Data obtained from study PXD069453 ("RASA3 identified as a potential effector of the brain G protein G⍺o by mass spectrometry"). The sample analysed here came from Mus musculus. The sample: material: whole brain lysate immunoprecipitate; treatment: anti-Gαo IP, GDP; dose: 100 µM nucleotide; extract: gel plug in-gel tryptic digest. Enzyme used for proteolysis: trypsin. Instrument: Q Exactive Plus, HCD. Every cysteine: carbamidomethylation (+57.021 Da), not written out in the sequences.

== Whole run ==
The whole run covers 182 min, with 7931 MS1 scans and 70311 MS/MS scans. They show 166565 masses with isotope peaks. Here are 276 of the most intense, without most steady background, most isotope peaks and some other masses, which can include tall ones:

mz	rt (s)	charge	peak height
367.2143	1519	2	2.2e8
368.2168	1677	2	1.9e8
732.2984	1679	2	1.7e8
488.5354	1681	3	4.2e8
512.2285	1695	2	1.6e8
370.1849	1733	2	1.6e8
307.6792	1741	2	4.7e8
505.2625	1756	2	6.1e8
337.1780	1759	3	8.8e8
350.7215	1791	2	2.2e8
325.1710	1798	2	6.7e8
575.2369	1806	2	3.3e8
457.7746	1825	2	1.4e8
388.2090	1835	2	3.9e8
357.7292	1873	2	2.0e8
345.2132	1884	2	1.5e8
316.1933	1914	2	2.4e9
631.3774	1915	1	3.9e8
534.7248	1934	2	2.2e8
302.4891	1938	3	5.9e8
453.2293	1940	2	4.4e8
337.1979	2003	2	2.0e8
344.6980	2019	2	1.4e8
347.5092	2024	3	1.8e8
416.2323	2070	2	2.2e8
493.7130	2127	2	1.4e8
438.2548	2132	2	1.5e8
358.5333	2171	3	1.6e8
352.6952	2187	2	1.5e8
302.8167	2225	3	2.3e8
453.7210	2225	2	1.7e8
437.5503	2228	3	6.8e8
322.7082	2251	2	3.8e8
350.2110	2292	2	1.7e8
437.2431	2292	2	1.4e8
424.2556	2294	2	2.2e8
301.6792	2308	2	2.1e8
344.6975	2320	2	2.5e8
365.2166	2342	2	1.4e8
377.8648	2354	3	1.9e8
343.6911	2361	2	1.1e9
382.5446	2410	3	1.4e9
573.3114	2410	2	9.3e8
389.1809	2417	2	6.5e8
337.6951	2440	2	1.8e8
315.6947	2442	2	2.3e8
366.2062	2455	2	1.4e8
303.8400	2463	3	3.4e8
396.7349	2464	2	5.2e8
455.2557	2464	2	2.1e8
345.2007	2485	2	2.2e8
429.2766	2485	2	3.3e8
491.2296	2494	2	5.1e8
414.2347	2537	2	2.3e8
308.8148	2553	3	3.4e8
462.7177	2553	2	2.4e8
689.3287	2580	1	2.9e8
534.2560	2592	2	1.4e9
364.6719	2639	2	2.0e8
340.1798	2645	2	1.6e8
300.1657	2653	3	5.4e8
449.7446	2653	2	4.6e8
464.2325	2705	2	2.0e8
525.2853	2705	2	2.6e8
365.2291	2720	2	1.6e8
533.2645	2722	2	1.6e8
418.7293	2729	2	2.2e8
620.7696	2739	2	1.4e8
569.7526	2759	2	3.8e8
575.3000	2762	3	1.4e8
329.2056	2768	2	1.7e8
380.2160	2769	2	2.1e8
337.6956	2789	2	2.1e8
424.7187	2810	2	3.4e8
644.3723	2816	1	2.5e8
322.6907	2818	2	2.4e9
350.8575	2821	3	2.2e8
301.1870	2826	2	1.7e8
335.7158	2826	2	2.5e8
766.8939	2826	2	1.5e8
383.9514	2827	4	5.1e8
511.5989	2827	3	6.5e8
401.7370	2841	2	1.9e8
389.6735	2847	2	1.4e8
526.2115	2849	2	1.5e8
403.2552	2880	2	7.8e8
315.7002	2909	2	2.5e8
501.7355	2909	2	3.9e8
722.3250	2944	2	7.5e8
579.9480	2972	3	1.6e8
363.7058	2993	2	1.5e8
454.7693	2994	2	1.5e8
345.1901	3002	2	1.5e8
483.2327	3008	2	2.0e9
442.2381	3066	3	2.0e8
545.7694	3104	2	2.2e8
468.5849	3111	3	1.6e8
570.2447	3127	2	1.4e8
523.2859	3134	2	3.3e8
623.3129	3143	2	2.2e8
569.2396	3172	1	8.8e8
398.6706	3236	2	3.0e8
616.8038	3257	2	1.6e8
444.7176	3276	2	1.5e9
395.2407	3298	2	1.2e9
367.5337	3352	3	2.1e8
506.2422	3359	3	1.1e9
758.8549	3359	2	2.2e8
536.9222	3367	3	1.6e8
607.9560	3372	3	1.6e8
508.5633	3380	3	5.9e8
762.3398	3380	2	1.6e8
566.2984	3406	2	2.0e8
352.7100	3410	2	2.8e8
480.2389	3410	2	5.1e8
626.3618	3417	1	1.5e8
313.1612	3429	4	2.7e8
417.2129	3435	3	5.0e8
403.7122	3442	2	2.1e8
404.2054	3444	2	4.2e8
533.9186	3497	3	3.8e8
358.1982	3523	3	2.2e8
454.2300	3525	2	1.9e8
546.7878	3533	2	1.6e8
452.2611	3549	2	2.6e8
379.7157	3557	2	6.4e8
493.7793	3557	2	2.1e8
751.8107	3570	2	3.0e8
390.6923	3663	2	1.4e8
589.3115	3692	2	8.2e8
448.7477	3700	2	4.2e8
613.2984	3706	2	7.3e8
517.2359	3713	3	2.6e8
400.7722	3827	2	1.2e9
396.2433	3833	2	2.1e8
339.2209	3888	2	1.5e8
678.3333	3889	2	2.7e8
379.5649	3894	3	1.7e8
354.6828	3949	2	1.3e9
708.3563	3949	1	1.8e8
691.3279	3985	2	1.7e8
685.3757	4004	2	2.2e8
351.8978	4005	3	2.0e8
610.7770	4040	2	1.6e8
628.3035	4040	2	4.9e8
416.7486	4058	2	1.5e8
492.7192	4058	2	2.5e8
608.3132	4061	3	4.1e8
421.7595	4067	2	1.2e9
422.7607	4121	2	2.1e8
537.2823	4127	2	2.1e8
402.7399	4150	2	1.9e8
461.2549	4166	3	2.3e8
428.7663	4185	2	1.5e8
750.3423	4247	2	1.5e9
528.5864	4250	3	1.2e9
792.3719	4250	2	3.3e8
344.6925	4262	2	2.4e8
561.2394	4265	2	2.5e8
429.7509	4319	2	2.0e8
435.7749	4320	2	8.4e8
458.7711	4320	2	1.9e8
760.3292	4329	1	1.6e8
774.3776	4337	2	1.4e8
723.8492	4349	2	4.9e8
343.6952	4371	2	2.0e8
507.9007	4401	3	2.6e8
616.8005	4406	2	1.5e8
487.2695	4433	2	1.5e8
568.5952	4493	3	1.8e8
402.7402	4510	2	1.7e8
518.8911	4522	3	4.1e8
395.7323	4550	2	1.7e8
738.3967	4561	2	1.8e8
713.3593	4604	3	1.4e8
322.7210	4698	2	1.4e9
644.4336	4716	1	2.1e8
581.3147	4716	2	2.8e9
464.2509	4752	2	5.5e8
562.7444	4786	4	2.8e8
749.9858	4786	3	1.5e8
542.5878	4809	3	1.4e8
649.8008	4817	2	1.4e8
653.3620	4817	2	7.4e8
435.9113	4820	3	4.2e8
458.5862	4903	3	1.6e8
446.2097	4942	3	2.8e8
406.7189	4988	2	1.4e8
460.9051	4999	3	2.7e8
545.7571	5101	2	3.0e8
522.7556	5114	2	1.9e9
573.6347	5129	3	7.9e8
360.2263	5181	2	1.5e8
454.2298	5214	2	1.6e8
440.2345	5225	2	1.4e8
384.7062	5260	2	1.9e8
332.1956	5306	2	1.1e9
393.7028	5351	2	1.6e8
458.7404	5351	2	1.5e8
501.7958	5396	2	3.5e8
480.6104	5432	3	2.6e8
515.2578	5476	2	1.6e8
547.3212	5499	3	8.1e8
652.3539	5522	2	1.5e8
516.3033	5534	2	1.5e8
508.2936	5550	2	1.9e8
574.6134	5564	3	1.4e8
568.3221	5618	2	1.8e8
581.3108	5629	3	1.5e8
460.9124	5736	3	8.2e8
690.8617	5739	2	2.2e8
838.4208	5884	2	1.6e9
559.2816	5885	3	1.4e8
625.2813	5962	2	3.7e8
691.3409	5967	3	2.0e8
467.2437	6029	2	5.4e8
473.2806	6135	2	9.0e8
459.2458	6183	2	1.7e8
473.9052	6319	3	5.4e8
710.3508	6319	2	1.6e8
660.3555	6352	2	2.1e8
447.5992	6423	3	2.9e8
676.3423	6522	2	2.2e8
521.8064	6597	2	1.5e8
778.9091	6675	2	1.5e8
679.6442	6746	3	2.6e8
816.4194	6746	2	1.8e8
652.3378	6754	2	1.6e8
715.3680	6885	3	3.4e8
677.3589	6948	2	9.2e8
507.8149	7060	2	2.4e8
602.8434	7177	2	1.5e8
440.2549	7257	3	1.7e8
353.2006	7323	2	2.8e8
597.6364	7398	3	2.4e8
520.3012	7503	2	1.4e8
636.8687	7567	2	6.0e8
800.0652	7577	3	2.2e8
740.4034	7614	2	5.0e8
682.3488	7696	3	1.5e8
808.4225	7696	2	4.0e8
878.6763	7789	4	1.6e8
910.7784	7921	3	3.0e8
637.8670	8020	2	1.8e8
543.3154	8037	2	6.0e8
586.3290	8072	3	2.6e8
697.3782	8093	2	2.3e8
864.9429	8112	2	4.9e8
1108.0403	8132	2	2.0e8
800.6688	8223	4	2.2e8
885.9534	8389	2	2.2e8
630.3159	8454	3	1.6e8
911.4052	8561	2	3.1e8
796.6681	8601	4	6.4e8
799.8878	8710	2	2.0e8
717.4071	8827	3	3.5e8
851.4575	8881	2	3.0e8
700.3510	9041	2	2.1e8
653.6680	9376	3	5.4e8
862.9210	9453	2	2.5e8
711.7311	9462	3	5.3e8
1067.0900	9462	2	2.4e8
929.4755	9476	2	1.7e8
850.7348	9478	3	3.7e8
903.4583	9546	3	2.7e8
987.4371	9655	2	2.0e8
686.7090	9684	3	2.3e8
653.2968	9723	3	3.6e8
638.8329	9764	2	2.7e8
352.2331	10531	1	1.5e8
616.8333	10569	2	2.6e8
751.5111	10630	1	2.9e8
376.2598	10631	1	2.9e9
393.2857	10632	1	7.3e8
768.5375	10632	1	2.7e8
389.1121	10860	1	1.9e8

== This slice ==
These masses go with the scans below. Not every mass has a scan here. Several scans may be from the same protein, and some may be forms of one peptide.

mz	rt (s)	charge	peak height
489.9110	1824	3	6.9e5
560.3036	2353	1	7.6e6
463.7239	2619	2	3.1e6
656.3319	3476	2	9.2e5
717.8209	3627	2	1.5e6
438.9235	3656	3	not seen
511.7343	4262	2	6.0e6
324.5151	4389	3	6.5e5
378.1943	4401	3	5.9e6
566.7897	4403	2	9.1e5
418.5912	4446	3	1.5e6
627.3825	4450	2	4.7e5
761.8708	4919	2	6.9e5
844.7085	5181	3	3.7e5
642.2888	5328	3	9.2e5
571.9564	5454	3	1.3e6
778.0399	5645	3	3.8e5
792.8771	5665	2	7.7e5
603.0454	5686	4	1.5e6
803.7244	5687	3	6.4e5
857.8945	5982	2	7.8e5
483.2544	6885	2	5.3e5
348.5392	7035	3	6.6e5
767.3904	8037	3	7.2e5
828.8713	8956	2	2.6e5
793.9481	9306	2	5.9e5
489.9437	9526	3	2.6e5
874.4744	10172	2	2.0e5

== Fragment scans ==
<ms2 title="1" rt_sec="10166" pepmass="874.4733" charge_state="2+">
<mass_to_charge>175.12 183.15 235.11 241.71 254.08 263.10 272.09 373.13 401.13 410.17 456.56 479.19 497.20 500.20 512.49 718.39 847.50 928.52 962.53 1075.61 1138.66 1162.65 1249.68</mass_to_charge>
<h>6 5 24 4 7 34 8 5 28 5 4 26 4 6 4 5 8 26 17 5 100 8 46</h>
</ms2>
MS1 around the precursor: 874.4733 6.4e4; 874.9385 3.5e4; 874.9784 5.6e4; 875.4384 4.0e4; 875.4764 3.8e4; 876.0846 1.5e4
Call: DFFSLPLPLAPEFVR - near certain, 99%
Protein: BMP/retinoic acid-inducible neural-specific protein 2 (Brinp2, Q6DFY8)
Fragment assignments:
  175.12 y1
  718.39 y6
  928.52 y8
  1138.66 y10
  263.10 b2
  410.17 b3
  497.20 b4
  479.19 b4-18
  235.11 a2

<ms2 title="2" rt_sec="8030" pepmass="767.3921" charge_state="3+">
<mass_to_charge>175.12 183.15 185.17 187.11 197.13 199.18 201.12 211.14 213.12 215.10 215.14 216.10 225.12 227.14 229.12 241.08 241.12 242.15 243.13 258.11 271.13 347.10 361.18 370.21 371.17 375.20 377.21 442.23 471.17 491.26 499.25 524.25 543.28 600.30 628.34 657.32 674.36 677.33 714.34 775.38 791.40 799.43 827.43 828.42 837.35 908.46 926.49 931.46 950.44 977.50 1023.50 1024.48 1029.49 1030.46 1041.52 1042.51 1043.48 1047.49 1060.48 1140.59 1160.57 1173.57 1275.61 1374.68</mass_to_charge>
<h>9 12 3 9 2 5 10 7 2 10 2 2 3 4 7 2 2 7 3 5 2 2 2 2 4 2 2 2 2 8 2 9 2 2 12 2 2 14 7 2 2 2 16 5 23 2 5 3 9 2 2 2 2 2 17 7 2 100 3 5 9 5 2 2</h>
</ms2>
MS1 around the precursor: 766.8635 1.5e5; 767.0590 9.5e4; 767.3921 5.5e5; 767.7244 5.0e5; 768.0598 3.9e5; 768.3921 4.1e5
Call: IQQETGGLVDVLPLCGETSQR - near certain, 99%
Protein: Rho guanine nucleotide exchange factor 11 (Arhgef11, Q68FM7)
Fragment assignments:
  175.12 y1
  491.26 y4
  677.33 y6
  837.35 y7
  950.44 y8
  1047.49 y9
  524.25 y9^2
  1160.57 y10
  242.15 b2
  370.21 b3
  499.25 b4
  600.30 b5
  657.32 b6
  714.34 b7
  827.43 b8
  926.49 b9
  1041.52 b10
  1140.59 b11
  1030.46 y9-17
  225.12 b2-17
  799.43 a8
  183.15 int LP-28
  187.11 int VD-28
  211.14 int LP
  215.10 int VD
  216.10 int SQ
  258.11 int QE
  347.10 int CGE
  371.17 int PLC

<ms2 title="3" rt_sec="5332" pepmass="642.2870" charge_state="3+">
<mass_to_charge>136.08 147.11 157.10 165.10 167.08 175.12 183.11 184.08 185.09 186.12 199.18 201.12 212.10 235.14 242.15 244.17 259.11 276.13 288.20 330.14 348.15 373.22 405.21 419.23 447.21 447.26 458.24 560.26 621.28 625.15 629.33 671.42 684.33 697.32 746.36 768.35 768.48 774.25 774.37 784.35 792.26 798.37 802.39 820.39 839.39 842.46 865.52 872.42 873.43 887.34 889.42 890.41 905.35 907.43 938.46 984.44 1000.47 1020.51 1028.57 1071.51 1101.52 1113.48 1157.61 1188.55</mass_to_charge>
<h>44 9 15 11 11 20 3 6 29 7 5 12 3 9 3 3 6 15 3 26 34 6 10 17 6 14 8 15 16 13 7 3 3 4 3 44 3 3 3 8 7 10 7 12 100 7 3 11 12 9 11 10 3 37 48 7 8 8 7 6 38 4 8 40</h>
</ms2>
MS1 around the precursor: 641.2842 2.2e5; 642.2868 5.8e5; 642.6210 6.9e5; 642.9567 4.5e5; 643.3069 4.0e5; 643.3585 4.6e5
Call: FQLFM[Oxidation]QEAESHPQCR with an M+1 precursor - very likely, 85%
Protein: Rho guanine nucleotide exchange factor 11 (Arhgef11, Q68FM7)
Fragment assignments:
  175.12 y1
  560.26 y4
  697.32 y5
  784.35 y6
  984.44 y8
  1113.48 y9
  276.13 b2
  259.11 b2-17

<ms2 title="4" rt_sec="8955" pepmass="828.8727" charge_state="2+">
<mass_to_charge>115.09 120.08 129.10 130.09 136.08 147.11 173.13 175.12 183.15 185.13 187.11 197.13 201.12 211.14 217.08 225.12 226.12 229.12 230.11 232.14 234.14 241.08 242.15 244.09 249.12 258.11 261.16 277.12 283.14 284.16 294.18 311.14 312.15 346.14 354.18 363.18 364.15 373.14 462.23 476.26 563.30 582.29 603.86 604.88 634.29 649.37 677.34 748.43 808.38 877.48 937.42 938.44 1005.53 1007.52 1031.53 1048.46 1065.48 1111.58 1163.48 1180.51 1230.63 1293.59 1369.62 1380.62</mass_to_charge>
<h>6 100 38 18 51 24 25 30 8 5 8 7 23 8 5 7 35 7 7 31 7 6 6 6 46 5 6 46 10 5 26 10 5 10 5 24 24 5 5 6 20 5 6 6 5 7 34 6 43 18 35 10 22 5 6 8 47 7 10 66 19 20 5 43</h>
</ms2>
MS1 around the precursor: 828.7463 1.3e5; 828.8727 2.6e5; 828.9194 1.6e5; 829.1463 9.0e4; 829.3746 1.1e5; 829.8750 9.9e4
Call: FESLDQEMNSLMGR - near certain, 99%
Protein: Spectrin beta chain (Sptbn4, E9PX29)
Fragment assignments:
  175.12 y1
  232.14 y2
  363.18 y3
  476.26 y4
  563.30 y5
  677.34 y6
  808.38 y7
  937.42 y8
  1065.48 y9
  1180.51 y10
  1293.59 y11
  1380.62 y12
  277.12 b2
  364.15 b3
  1048.46 y9-17
  346.14 b3-18
  249.12 a2
  173.13 int SL-28
  201.12 int SL
  217.08 int ES
  229.12 int LD
  230.11 int QE-28
  244.09 int DQ
  258.11 int QE
  373.14 int DQE
  120.08 immonium F

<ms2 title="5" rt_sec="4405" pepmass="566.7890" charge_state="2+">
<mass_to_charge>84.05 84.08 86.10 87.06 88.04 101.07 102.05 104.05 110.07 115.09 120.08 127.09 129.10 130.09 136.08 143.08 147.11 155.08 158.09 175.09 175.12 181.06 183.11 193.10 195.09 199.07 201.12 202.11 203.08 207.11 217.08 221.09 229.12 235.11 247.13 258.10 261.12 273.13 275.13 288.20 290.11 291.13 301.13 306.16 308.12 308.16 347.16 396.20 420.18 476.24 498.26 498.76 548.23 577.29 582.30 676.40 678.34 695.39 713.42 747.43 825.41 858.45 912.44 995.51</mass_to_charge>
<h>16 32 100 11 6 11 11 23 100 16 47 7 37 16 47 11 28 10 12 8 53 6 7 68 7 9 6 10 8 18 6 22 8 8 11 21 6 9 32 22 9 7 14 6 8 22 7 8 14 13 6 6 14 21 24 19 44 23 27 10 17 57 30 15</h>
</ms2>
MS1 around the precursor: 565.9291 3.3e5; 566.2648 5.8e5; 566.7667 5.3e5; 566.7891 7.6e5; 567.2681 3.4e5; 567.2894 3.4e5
Call: HHYIPYFR - near certain, 99%
Protein: Actin-binding LIM protein 2 (Ablim2, E9Q4K0)
Fragment assignments:
  175.12 y1
  582.30 y4
  695.39 y5
  858.45 y6
  995.51 y7
  498.26 y7^2
  275.13 b2
  158.09 y1-17
  420.18 b3-18
  247.13 a2
  261.12 int PY
  273.13 int HY-28
  301.13 int HY
  86.10 immonium L/I
  110.07 immonium H
  120.08 immonium F
  136.08 immonium Y

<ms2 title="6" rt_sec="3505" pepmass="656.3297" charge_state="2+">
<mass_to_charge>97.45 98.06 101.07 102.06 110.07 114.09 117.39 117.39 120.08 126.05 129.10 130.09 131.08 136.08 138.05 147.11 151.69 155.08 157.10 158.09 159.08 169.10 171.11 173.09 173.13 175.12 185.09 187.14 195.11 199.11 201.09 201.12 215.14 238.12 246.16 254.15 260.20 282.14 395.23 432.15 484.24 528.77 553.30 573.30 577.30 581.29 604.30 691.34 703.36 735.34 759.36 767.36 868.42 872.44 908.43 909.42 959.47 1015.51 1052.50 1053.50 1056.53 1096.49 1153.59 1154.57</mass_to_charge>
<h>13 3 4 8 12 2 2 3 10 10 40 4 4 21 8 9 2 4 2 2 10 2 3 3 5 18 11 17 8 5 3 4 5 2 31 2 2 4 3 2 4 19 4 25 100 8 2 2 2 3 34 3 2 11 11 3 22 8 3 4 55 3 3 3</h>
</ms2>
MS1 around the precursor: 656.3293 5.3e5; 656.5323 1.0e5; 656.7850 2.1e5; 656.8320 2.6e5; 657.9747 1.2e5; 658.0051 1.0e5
Call: SAPPSLGEPTEAR - near certain, 99%
Protein: Kalirin (Kalrn, A2CG49)
Fragment assignments:
  175.12 y1
  246.16 y2
  573.30 y5
  759.36 y7
  872.44 y8
  959.47 y9
  1056.53 y10
  528.77 y10^2
  1153.59 y11
  577.30 y11^2
  159.08 b2
  553.30 b6
  158.09 y1-17
  604.30 y12-17^2
  238.12 b3-18
  131.08 a2
  157.10 int PS-28
  169.10 int AP
  171.11 int LG
  173.09 int EA-28
  173.13 int SL-28
  185.09 int PS
  195.11 int PP
  199.11 int PT
  201.09 int EA
  201.12 int SL
  282.14 int PPS
  395.23 int PPSL
  484.24 int PSLGE
  581.29 int PPSLGE
  102.06 immonium E

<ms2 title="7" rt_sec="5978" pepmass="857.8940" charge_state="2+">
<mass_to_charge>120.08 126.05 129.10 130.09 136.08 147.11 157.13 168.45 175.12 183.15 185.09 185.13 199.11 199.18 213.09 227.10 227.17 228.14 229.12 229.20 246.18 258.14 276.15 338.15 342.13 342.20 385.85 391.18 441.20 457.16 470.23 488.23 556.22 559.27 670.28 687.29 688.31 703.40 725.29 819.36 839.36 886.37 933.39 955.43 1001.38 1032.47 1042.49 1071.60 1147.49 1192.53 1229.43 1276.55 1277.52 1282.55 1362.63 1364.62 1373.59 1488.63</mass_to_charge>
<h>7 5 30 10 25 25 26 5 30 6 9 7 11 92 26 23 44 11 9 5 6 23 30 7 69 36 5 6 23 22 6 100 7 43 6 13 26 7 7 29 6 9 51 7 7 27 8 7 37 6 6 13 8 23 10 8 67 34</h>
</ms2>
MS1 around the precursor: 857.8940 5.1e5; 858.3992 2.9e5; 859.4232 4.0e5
Call: LLDPEDVNMEAPDEK - near certain, 99%
Protein: Spectrin beta chain (Sptbn4, E9PX29)
Fragment assignments:
  147.11 y1
  276.15 y2
  391.18 y3
  488.23 y4
  559.27 y5
  688.31 y6
  819.36 y7
  933.39 y8
  1032.47 y9
  1147.49 y10
  1276.55 y11
  1373.59 y12
  687.29 y12^2
  1488.63 y13
  227.17 b2
  342.20 b3
  129.10 y1-18
  130.09 y1-17
  258.14 y2-18
  470.23 y4-18
  199.18 a2
  185.09 int DP-28
  199.11 int PE-28
  213.09 int DP
  227.10 int PE
  229.12 int LD
  342.13 int DPE
  441.20 int PEDV
  457.16 int DPED

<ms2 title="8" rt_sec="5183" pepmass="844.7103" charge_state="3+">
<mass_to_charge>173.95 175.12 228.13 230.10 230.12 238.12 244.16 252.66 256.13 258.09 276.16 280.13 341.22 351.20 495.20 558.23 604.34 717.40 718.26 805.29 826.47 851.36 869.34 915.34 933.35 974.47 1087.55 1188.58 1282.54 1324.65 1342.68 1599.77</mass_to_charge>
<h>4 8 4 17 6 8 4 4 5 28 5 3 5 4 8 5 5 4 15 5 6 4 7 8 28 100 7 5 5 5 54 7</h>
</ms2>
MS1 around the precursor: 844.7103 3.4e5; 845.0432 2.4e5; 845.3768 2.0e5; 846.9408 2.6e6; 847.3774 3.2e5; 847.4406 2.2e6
Call: M[Oxidation]HSSVCSQPCPGTLPCALQETR - near certain, 99%
Protein: Actin-binding LIM protein 2 (Ablim2, E9Q4K0)
Fragment assignments:
  175.12 y1
  276.16 y2
  717.40 y6
  974.47 y8
  1087.55 y9
  1188.58 y10
  1342.68 y12
  1599.77 y14
  558.23 b5
  718.26 b6
  805.29 b7
  933.35 b8
  1324.65 y12-18
  915.34 b8-18
  230.10 int PC-28
  238.12 int PGT-18
  256.13 int PGT
  258.09 int PC

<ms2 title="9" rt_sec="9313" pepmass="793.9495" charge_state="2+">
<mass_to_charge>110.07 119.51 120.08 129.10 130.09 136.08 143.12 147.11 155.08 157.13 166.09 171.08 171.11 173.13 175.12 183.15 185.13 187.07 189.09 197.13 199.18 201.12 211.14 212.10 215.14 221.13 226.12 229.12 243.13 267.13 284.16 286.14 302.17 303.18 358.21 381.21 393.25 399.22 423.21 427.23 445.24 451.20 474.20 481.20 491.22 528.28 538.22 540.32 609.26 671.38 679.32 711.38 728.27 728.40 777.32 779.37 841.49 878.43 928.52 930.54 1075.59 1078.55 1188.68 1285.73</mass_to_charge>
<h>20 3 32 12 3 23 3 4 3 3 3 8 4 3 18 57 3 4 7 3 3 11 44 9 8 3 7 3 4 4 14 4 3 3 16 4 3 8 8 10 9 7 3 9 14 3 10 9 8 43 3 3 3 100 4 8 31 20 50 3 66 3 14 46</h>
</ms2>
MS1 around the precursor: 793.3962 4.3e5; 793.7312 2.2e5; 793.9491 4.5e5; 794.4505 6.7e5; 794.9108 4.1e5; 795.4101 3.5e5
Call: STLPIFSLGPSALQR - near certain, 99%
Protein: Protein spire homolog 1 (Spire1, Q52KF3)
Fragment assignments:
  175.12 y1
  303.18 y2
  671.38 y6
  728.40 y7
  841.49 y8
  928.52 y9
  1075.59 y10
  1188.68 y11
  1285.73 y12
  189.09 b2
  302.17 b3
  399.22 b4
  711.38 y7-17
  171.08 b2-18
  284.16 b3-18
  381.21 b4-18
  143.12 int LG-28
  155.08 int GP
  157.13 int AL-28
  171.11 int LG
  173.13 int SL-28
  183.15 int LP-28
  185.13 int AL
  197.13 int TL-18
  201.12 int SL
  211.14 int LP
  215.14 int TL
  358.21 int PIF
  445.24 int PIFS
  120.08 immonium F

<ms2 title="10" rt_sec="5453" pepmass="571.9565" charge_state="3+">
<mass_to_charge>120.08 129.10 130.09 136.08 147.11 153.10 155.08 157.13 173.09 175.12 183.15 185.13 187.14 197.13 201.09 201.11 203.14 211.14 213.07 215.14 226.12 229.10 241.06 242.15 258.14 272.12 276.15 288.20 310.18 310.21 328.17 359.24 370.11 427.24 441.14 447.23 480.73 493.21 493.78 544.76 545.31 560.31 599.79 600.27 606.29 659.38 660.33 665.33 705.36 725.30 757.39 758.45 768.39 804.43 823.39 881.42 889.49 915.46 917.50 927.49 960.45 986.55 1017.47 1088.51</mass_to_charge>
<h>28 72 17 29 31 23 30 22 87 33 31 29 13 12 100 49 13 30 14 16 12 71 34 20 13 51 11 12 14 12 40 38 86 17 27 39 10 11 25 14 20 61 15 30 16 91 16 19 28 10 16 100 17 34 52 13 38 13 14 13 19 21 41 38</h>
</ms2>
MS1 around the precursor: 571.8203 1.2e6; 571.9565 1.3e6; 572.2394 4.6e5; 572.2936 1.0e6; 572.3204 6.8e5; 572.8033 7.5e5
Call: AEALLQAGHYDADAIR - near certain, 99%
Protein: Kalirin (Kalrn, A2CG49)
Fragment assignments:
  175.12 y1
  288.20 y2
  359.24 y3
  545.31 y5
  660.33 y6
  823.39 y7
  960.45 y8
  480.73 y8^2
  1017.47 y9
  1088.51 y10
  544.76 y10^2
  665.33 y12^2
  757.39 y14^2
  201.09 b2
  272.12 b3
  599.79 y11-18^2
  600.27 y11-17^2
  173.09 a2
  136.08 immonium Y

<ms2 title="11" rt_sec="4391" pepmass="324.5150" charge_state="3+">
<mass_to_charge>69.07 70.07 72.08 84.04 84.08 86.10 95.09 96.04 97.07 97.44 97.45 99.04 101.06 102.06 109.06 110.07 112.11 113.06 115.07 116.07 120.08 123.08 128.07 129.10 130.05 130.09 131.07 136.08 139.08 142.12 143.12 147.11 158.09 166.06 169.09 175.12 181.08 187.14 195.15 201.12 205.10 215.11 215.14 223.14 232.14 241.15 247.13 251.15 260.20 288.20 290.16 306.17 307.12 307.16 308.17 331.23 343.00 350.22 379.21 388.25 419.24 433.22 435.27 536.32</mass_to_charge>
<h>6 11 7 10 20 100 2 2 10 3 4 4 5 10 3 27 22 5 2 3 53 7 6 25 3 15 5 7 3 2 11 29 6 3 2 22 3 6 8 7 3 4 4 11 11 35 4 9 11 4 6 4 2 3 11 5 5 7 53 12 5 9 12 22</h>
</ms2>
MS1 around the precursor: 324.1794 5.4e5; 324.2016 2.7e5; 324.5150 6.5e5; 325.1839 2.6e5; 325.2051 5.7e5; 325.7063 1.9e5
Call: GLHFEGALK - near certain, 99%
Protein: Dipeptidyl peptidase 9 (Dpp9, Q8BVG4)
Fragment assignments:
  147.11 y1
  260.20 y2
  331.23 y3
  388.25 y4
  308.17 b3
  129.10 y1-18
  130.09 y1-17
  290.16 b3-18
  143.12 a2
  84.04 immonium E-18
  84.08 immonium K-17
  86.10 immonium L/I
  102.06 immonium E
  110.07 immonium H
  120.08 immonium F

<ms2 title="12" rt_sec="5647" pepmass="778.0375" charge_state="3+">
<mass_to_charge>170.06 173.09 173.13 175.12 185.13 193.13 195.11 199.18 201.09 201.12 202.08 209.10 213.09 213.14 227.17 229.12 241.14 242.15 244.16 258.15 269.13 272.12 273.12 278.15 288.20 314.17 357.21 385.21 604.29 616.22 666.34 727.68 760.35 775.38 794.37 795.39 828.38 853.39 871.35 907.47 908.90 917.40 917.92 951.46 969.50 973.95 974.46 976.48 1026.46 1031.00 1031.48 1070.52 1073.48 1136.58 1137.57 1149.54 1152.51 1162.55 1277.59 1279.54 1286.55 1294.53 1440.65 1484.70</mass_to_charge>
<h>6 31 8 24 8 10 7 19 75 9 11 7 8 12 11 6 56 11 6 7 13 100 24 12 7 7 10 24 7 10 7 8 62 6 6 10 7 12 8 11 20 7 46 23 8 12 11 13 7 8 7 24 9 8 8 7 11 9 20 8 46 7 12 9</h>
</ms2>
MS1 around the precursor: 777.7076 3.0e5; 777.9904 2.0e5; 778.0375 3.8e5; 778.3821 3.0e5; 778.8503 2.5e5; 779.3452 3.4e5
Call: AEALLQAGHYDADAIRECAEK with an M+1 precursor - toss-up, 60%; alternatively AEALLQ[Deamidated]AGHYDADAIRECAEK - long shot, 30%
The extra dalton could be deamidation or an isotope peak.
Protein: Kalirin (Kalrn, A2CG49)
Fragment assignments, assuming the first:
  976.48 y8
  1162.55 y10
  1277.59 y11
  1440.65 y12
  853.39 y15^2
  917.40 y16^2
  973.95 y17^2
  201.09 b2
  272.12 b3
  385.21 b4
  258.15 y2-18
  908.90 y16-17^2
  173.09 a2
  357.21 a4
  314.17 int EAL

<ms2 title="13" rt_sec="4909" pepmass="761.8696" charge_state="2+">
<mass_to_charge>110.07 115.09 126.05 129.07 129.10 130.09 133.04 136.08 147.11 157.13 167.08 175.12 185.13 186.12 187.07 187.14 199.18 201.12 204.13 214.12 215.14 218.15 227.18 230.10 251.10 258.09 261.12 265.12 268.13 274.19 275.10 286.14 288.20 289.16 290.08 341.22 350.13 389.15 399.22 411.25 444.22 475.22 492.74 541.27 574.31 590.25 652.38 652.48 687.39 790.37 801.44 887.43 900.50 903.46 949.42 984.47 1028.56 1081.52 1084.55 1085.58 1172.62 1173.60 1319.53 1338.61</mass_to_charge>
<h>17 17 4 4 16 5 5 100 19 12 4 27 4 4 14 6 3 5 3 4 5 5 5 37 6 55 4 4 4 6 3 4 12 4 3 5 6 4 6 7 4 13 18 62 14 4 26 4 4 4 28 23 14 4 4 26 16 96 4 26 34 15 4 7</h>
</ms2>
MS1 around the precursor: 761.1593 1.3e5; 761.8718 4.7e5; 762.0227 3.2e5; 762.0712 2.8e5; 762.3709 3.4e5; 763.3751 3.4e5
Call: ALPCPPPSLDGENR - near certain, 99%
Protein: Rho guanine nucleotide exchange factor 11 (Arhgef11, Q68FM7)
Fragment assignments:
  175.12 y1
  289.16 y2
  475.22 y4
  590.25 y5
  790.37 y7
  887.43 y8
  444.22 y8^2
  984.47 y9
  492.74 y9^2
  1081.52 y10
  541.27 y10^2
  1338.61 y12
  185.13 b2
  157.13 a2
  286.14 int LDG
  133.04 immonium C(cam)

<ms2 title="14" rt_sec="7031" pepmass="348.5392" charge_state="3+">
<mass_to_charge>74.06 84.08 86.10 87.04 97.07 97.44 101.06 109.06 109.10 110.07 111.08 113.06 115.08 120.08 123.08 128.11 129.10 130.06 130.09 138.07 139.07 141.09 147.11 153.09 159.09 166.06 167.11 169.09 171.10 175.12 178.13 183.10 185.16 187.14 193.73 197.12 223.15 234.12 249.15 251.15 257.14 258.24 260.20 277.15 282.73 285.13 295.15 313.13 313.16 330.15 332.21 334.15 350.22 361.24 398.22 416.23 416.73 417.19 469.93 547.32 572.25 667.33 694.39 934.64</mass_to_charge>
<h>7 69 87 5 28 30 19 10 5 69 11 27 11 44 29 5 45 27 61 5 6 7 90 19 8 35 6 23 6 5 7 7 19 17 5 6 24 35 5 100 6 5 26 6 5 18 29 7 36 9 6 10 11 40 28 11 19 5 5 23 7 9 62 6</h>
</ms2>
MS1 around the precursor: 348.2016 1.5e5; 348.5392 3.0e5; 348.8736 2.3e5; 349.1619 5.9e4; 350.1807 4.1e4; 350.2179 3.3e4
Call: VLHFWTLK - near certain, 99%
Protein: Kalirin (Kalrn, A2CG49)
Fragment assignments:
  147.11 y1
  74.06 y1^2
  260.20 y2
  361.24 y3
  547.32 y4
  694.39 y5
  416.23 y6^2
  350.22 b3
  249.15 b4^2
  129.10 y1-18
  130.09 y1-17
  332.21 b3-18
  185.16 a2
  223.15 int LH-28
  251.15 int LH
  257.14 int HF-28
  285.13 int HF
  334.15 int FW
  398.22 int LHF
  84.08 immonium K-17
  86.10 immonium L/I
  110.07 immonium H
  120.08 immonium F
  159.09 immonium W

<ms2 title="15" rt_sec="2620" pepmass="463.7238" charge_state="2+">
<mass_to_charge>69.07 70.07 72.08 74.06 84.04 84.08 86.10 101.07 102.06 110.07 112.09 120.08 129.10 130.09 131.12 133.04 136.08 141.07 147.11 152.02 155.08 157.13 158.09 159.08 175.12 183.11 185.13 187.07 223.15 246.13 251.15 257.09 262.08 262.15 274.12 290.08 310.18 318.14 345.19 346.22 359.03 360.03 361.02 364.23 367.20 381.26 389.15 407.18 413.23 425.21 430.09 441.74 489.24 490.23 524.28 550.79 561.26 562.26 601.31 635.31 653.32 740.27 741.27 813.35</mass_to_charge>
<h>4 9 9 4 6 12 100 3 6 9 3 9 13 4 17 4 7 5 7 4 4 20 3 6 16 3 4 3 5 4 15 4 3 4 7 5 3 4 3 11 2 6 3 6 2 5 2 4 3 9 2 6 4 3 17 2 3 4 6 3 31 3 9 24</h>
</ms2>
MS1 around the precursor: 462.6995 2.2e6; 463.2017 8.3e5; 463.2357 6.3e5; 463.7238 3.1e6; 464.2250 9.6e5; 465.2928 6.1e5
Call: ICEVYSR - near certain, 99%
Protein: Rho guanine nucleotide exchange factor 11 (Arhgef11, Q68FM7)
Fragment assignments:
  175.12 y1
  262.15 y2
  425.21 y3
  524.28 y4
  653.32 y5
  813.35 y6
  407.18 y6^2
  274.12 b2
  158.09 y1-17
  635.31 y5-18
  246.13 a2
  262.08 int CE-28
  290.08 int CE
  389.15 int CEV
  72.08 immonium V
  84.04 immonium E-18
  86.10 immonium L/I
  102.06 immonium E
  112.09 immonium R-17
  133.04 immonium C(cam)
  136.08 immonium Y

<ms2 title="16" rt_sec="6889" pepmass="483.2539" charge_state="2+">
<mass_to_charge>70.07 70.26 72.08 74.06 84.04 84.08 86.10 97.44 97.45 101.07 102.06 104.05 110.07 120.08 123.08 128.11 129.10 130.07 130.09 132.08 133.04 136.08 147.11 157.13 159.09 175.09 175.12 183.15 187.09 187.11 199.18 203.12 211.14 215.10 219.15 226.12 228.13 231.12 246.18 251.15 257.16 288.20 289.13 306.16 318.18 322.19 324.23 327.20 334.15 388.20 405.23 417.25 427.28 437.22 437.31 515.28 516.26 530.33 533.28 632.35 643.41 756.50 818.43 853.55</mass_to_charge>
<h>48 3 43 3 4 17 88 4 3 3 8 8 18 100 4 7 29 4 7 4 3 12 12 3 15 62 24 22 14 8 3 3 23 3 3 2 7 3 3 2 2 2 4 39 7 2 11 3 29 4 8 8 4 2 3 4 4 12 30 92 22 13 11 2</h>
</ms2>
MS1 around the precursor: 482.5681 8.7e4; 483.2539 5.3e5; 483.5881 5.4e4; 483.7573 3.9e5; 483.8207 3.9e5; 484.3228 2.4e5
Call: FWVQVMR - near certain, 99%
Protein: Protein spire homolog 1 (Spire1, Q52KF3)
Fragment assignments:
  175.12 y1
  306.16 y2
  405.23 y3
  533.28 y4
  632.35 y5
  818.43 y6
  334.15 b2
  289.13 y2-17
  388.20 y3-17
  515.28 y4-18
  516.26 y4-17
  203.12 int VM-28
  228.13 int VQ
  231.12 int VM
  327.20 int VQV
  72.08 immonium V
  84.04 immonium Q-17
  101.07 immonium Q
  104.05 immonium M
  120.08 immonium F
  159.09 immonium W

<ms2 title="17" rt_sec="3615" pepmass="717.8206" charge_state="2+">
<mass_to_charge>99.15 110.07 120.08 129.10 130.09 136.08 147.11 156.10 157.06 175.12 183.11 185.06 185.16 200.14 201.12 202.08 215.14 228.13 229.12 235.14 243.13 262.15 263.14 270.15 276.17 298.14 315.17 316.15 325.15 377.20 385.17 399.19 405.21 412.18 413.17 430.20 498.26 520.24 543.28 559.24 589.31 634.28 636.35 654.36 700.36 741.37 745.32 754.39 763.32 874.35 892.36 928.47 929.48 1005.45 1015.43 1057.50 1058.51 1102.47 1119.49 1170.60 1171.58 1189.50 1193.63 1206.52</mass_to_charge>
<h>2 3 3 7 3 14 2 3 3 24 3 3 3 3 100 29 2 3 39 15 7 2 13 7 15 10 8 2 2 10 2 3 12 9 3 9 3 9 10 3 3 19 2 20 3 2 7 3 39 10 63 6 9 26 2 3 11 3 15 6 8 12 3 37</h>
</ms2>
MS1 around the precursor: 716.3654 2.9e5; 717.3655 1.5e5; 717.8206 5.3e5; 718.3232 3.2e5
Call: DISNLEENDETR - near certain, 99%
Protein: Sodium-dependent neutral amino acid transporter SLC6A17 (Slc6a17, Q8BJI1)
Fragment assignments:
  175.12 y1
  276.17 y2
  405.21 y3
  634.28 y5
  763.32 y6
  892.36 y7
  1005.45 y8
  1119.49 y9
  1206.52 y10
  229.12 b2
  316.15 b3
  430.20 b4
  874.35 y7-18
  1189.50 y10-17
  298.14 b3-18
  412.18 b4-18
  413.17 b4-17
  201.12 a2
  200.14 int NL-28
  202.08 int SN
  215.14 int LE-28
  228.13 int NL
  243.13 int LE
  315.17 int ISN

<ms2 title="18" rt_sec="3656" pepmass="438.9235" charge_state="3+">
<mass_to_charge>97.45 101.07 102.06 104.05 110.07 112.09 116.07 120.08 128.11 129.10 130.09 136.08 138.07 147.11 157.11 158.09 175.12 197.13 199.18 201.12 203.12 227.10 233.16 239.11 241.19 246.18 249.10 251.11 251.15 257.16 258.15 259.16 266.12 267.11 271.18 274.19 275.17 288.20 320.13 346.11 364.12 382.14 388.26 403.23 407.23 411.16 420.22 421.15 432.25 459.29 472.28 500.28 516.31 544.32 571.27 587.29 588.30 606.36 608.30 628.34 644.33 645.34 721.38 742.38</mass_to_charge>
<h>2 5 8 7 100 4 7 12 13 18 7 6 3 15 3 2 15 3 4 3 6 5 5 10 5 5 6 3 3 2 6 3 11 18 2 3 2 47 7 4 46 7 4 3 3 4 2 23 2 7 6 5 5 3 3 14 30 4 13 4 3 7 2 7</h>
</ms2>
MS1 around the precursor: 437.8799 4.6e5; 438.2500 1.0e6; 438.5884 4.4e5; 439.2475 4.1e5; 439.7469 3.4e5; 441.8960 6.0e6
Call: TRLEQNLALQK with an M+1 precursor - very likely, 90%
Protein: Spectrin beta chain (Sptbn4, E9PX29)
Fragment assignments:
  147.11 y1
  275.17 y2
  388.26 y3
  459.29 y4
  500.28 b4
  628.34 b5
  742.38 b6
  129.10 y1-18
  130.09 y1-17
  257.16 y2-18
  258.15 y2-17
  101.07 immonium Q
  102.06 immonium E
  112.09 immonium R-17

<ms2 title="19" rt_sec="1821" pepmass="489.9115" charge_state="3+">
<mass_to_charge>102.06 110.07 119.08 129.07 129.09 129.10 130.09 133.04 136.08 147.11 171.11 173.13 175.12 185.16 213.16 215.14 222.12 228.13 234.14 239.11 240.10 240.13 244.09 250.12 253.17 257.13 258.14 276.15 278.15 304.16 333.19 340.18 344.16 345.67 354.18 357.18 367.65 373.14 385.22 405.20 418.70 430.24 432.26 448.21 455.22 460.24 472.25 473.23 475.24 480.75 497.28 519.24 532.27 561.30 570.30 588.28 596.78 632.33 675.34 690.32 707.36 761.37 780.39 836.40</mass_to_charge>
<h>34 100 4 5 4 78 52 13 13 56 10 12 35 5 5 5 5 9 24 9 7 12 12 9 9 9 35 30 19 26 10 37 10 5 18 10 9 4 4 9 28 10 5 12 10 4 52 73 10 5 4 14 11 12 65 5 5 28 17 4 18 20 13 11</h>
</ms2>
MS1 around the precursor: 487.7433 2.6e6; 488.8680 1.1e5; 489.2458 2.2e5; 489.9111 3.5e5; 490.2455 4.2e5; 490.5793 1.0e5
Call: LRDANHEINEEK - near certain, 99%
Protein: Kalirin (Kalrn, A2CG49)
Fragment assignments:
  147.11 y1
  276.15 y2
  405.20 y3
  519.24 y4
  632.33 y5
  761.37 y6
  385.22 b3
  570.30 b5
  707.36 b6
  354.18 b6^2
  836.40 b7
  418.70 b7^2
  475.24 b8^2
  532.27 b9^2
  596.78 b10^2
  129.10 y1-18
  130.09 y1-17
  258.14 y2-18
  253.17 b2-17
  690.32 b6-17
  345.67 b6-17^2
  588.28 b10-17^2
  228.13 int IN
  244.09 int NE
  373.14 int NEE
  102.06 immonium E
  110.07 immonium H

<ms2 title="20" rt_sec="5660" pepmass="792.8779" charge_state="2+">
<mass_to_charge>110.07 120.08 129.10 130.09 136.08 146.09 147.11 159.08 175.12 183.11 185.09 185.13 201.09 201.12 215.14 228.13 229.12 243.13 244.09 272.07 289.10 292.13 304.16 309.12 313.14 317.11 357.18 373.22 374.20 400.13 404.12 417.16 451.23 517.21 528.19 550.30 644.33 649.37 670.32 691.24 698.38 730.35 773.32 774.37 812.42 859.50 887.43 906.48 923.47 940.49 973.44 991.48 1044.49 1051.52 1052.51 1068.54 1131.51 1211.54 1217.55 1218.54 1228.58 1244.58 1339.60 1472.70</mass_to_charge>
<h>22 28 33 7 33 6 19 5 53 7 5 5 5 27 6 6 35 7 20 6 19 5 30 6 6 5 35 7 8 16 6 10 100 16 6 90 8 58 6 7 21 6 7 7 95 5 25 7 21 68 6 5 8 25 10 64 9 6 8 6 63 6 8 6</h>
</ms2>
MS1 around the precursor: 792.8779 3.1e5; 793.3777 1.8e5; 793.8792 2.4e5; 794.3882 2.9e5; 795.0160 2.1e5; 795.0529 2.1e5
Call: LDQCQQYVVFER - near certain, 99%
Protein: Kalirin (Kalrn, A2CG49) (or a close relative)
Fragment assignments:
  175.12 y1
  304.16 y2
  451.23 y3
  550.30 y4
  649.37 y5
  812.42 y6
  940.49 y7
  1068.54 y8
  1228.58 y9
  229.12 b2
  357.18 b3
  517.21 b4
  773.32 b6
  923.47 y7-17
  1051.52 y8-17
  1211.54 y9-17
  1339.60 y10-17
  201.12 a2
  244.09 int DQ
  289.10 int QC
  292.13 int QY
  404.12 int DQC
  417.16 int QCQ
  120.08 immonium F
  136.08 immonium Y

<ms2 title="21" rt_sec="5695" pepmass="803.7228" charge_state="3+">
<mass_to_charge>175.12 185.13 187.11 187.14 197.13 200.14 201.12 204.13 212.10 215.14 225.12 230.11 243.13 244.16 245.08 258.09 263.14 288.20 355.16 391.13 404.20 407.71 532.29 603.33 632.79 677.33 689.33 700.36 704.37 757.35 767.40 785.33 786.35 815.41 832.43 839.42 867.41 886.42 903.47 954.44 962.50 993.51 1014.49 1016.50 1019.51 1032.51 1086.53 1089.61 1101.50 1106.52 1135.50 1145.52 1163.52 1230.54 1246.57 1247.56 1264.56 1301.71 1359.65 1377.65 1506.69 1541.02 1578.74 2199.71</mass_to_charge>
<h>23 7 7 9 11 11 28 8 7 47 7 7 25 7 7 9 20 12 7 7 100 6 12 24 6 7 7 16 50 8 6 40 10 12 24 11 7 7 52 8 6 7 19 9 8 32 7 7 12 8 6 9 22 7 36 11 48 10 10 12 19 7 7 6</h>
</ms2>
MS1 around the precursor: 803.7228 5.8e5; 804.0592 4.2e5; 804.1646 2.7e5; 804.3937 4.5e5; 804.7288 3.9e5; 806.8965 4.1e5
Call: ELEDLREYDTLEAQTAKPCK - near certain, 99%
Protein: Ceramide synthase 1 (Cers1, P27545)
Fragment assignments:
  404.20 y3
  532.29 y4
  603.33 y5
  704.37 y6
  832.43 y7
  903.47 y8
  1032.51 y9
  1019.51 y17^2
  243.13 b2
  1163.52 b9
  1264.56 b10
  632.79 b10^2
  1377.65 b11
  689.33 b11^2
  1506.69 b12
  815.41 y7-17
  407.71 y7-18^2
  225.12 b2-18
  867.41 b7-18
  1145.52 b9-18
  1359.65 b11-18
  215.14 a2
  200.14 int AK
  212.10 int QT-18
  230.11 int QT
  245.08 int ED
  258.09 int PC

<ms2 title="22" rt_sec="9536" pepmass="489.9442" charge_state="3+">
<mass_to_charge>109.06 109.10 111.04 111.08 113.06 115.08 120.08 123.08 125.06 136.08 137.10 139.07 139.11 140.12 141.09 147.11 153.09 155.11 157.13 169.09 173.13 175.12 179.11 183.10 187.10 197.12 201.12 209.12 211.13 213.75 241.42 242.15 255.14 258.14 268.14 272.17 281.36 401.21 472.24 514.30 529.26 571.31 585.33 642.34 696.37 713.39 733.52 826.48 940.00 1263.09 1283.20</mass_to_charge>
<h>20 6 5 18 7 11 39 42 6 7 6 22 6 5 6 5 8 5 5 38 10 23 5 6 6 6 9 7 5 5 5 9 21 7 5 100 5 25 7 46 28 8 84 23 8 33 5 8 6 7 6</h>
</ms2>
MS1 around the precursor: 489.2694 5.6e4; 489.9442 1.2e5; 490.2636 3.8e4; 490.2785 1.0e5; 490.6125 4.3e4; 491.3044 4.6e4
Call: LSGLEAALQALEPR - near certain, 99%
Protein: Spectrin beta chain (Sptbn4, E9PX29)
Fragment assignments:
  175.12 y1
  272.17 y2
  401.21 y3
  514.30 y4
  585.33 y5
  713.39 y6
  826.48 y7
  201.12 b2
  258.14 b3
  571.31 b6
  642.34 b7
  255.14 y2-17
  696.37 y6-17
  173.13 a2
  242.15 int LQ

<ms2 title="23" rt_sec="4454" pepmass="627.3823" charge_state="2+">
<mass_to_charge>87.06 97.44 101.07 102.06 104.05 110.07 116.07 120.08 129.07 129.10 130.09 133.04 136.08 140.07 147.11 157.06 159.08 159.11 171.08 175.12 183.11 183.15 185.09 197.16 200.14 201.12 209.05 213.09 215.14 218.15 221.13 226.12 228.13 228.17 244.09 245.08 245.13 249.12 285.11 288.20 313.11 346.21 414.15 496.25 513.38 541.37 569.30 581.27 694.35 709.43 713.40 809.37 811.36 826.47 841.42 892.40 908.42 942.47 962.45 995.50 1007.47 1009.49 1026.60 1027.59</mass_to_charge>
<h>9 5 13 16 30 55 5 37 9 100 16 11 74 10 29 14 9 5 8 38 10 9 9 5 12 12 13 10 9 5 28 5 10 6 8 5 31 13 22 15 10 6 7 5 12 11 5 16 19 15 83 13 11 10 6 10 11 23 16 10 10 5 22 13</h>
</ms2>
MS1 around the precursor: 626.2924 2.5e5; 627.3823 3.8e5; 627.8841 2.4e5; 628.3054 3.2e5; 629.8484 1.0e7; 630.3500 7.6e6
Call: KVSLLPGGGVGAAK - very likely, 90%
Protein: Rho guanine nucleotide exchange factor 11 (Arhgef11, Q68FM7)
Fragment assignments:
  147.11 y1
  218.15 y2
  346.21 y4
  713.40 y9
  826.47 y10
  1026.60 y12
  228.17 b2
  541.37 b5
  129.10 y1-18
  130.09 y1-17
  200.14 y2-18
  201.12 y2-17
  513.38 a5

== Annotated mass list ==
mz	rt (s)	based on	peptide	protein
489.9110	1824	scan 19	LRDANHEINEEK	Kalrn
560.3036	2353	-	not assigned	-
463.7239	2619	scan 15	ICEVYSR	Arhgef11
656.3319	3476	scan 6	SAPPSLGEPTEAR	Kalrn
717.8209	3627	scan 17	DISNLEENDETR	Slc6a17
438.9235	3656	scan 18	TRLEQNLALQK with an M+1 precursor	Sptbn4
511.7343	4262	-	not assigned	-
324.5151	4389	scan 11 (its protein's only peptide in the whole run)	GLHFEGALK	Dpp9 (rests on one peptide)
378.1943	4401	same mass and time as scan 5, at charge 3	HHYIPYFR	Ablim2
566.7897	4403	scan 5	HHYIPYFR	Ablim2
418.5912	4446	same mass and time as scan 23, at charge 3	KVSLLPGGGVGAAK	Arhgef11
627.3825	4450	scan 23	KVSLLPGGGVGAAK	Arhgef11
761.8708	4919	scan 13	ALPCPPPSLDGENR	Arhgef11
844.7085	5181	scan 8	M[Oxidation]HSSVCSQPCPGTLPCALQETR	Ablim2
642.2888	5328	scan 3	FQLFM[Oxidation]QEAESHPQCR with an M+1 precursor	Arhgef11
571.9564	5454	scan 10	AEALLQAGHYDADAIR	Kalrn
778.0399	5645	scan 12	AEALLQAGHYDADAIRECAEK with an M+1 precursor (uncertain)	Kalrn
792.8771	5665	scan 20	LDQCQQYVVFER	Kalrn (or a close relative)
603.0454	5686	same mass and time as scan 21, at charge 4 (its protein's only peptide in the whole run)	ELEDLREYDTLEAQTAKPCK	Cers1 (rests on one peptide)
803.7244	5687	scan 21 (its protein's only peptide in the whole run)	ELEDLREYDTLEAQTAKPCK	Cers1 (rests on one peptide)
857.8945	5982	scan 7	LLDPEDVNMEAPDEK	Sptbn4
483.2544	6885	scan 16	FWVQVMR	Spire1
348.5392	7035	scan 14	VLHFWTLK	Kalrn
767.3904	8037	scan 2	IQQETGGLVDVLPLCGETSQR	Arhgef11
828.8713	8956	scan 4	FESLDQEMNSLMGR	Sptbn4
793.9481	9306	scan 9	STLPIFSLGPSALQR	Spire1
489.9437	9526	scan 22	LSGLEAALQALEPR	Sptbn4
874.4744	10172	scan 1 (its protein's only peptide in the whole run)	DFFSLPLPLAPEFVR	Brinp2 (rests on one peptide)

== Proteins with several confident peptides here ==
- Scans 2, 3, 13, 15 and 23: 5 peptides of Rho guanine nucleotide exchange factor 11 (Arhgef11, Q68FM7). These scans cover residues 196-202, 226-246, 883-897, 1191-1204 and 1351-1364 of its 1552 residues.
- Scans 4, 7, 18 and 22: 4 peptides of Spectrin beta chain (Sptbn4, E9PX29). These scans cover residues 258-272, 530-540, 919-932 and 1020-1033 of its 2561 residues.
- Scans 5 and 8: 2 peptides of Actin-binding LIM protein 2 (Ablim2, E9Q4K0). These scans cover residues 275-296 and 435-442 of its 664 residues.
- Scans 6, 10, 12, 14, 19 and 20: 6 peptides of Kalirin (Kalrn, A2CG49). These scans cover residues 692-704, 936-956, 1088-1095, 1099-1110 and 1237-1248 of its 2964 residues. 1 of the peptides could also come from a close relative.
- Scans 9 and 16: 2 peptides of Protein spire homolog 1 (Spire1, Q52KF3). These scans cover residues 114-120 and 476-490 of its 598 residues.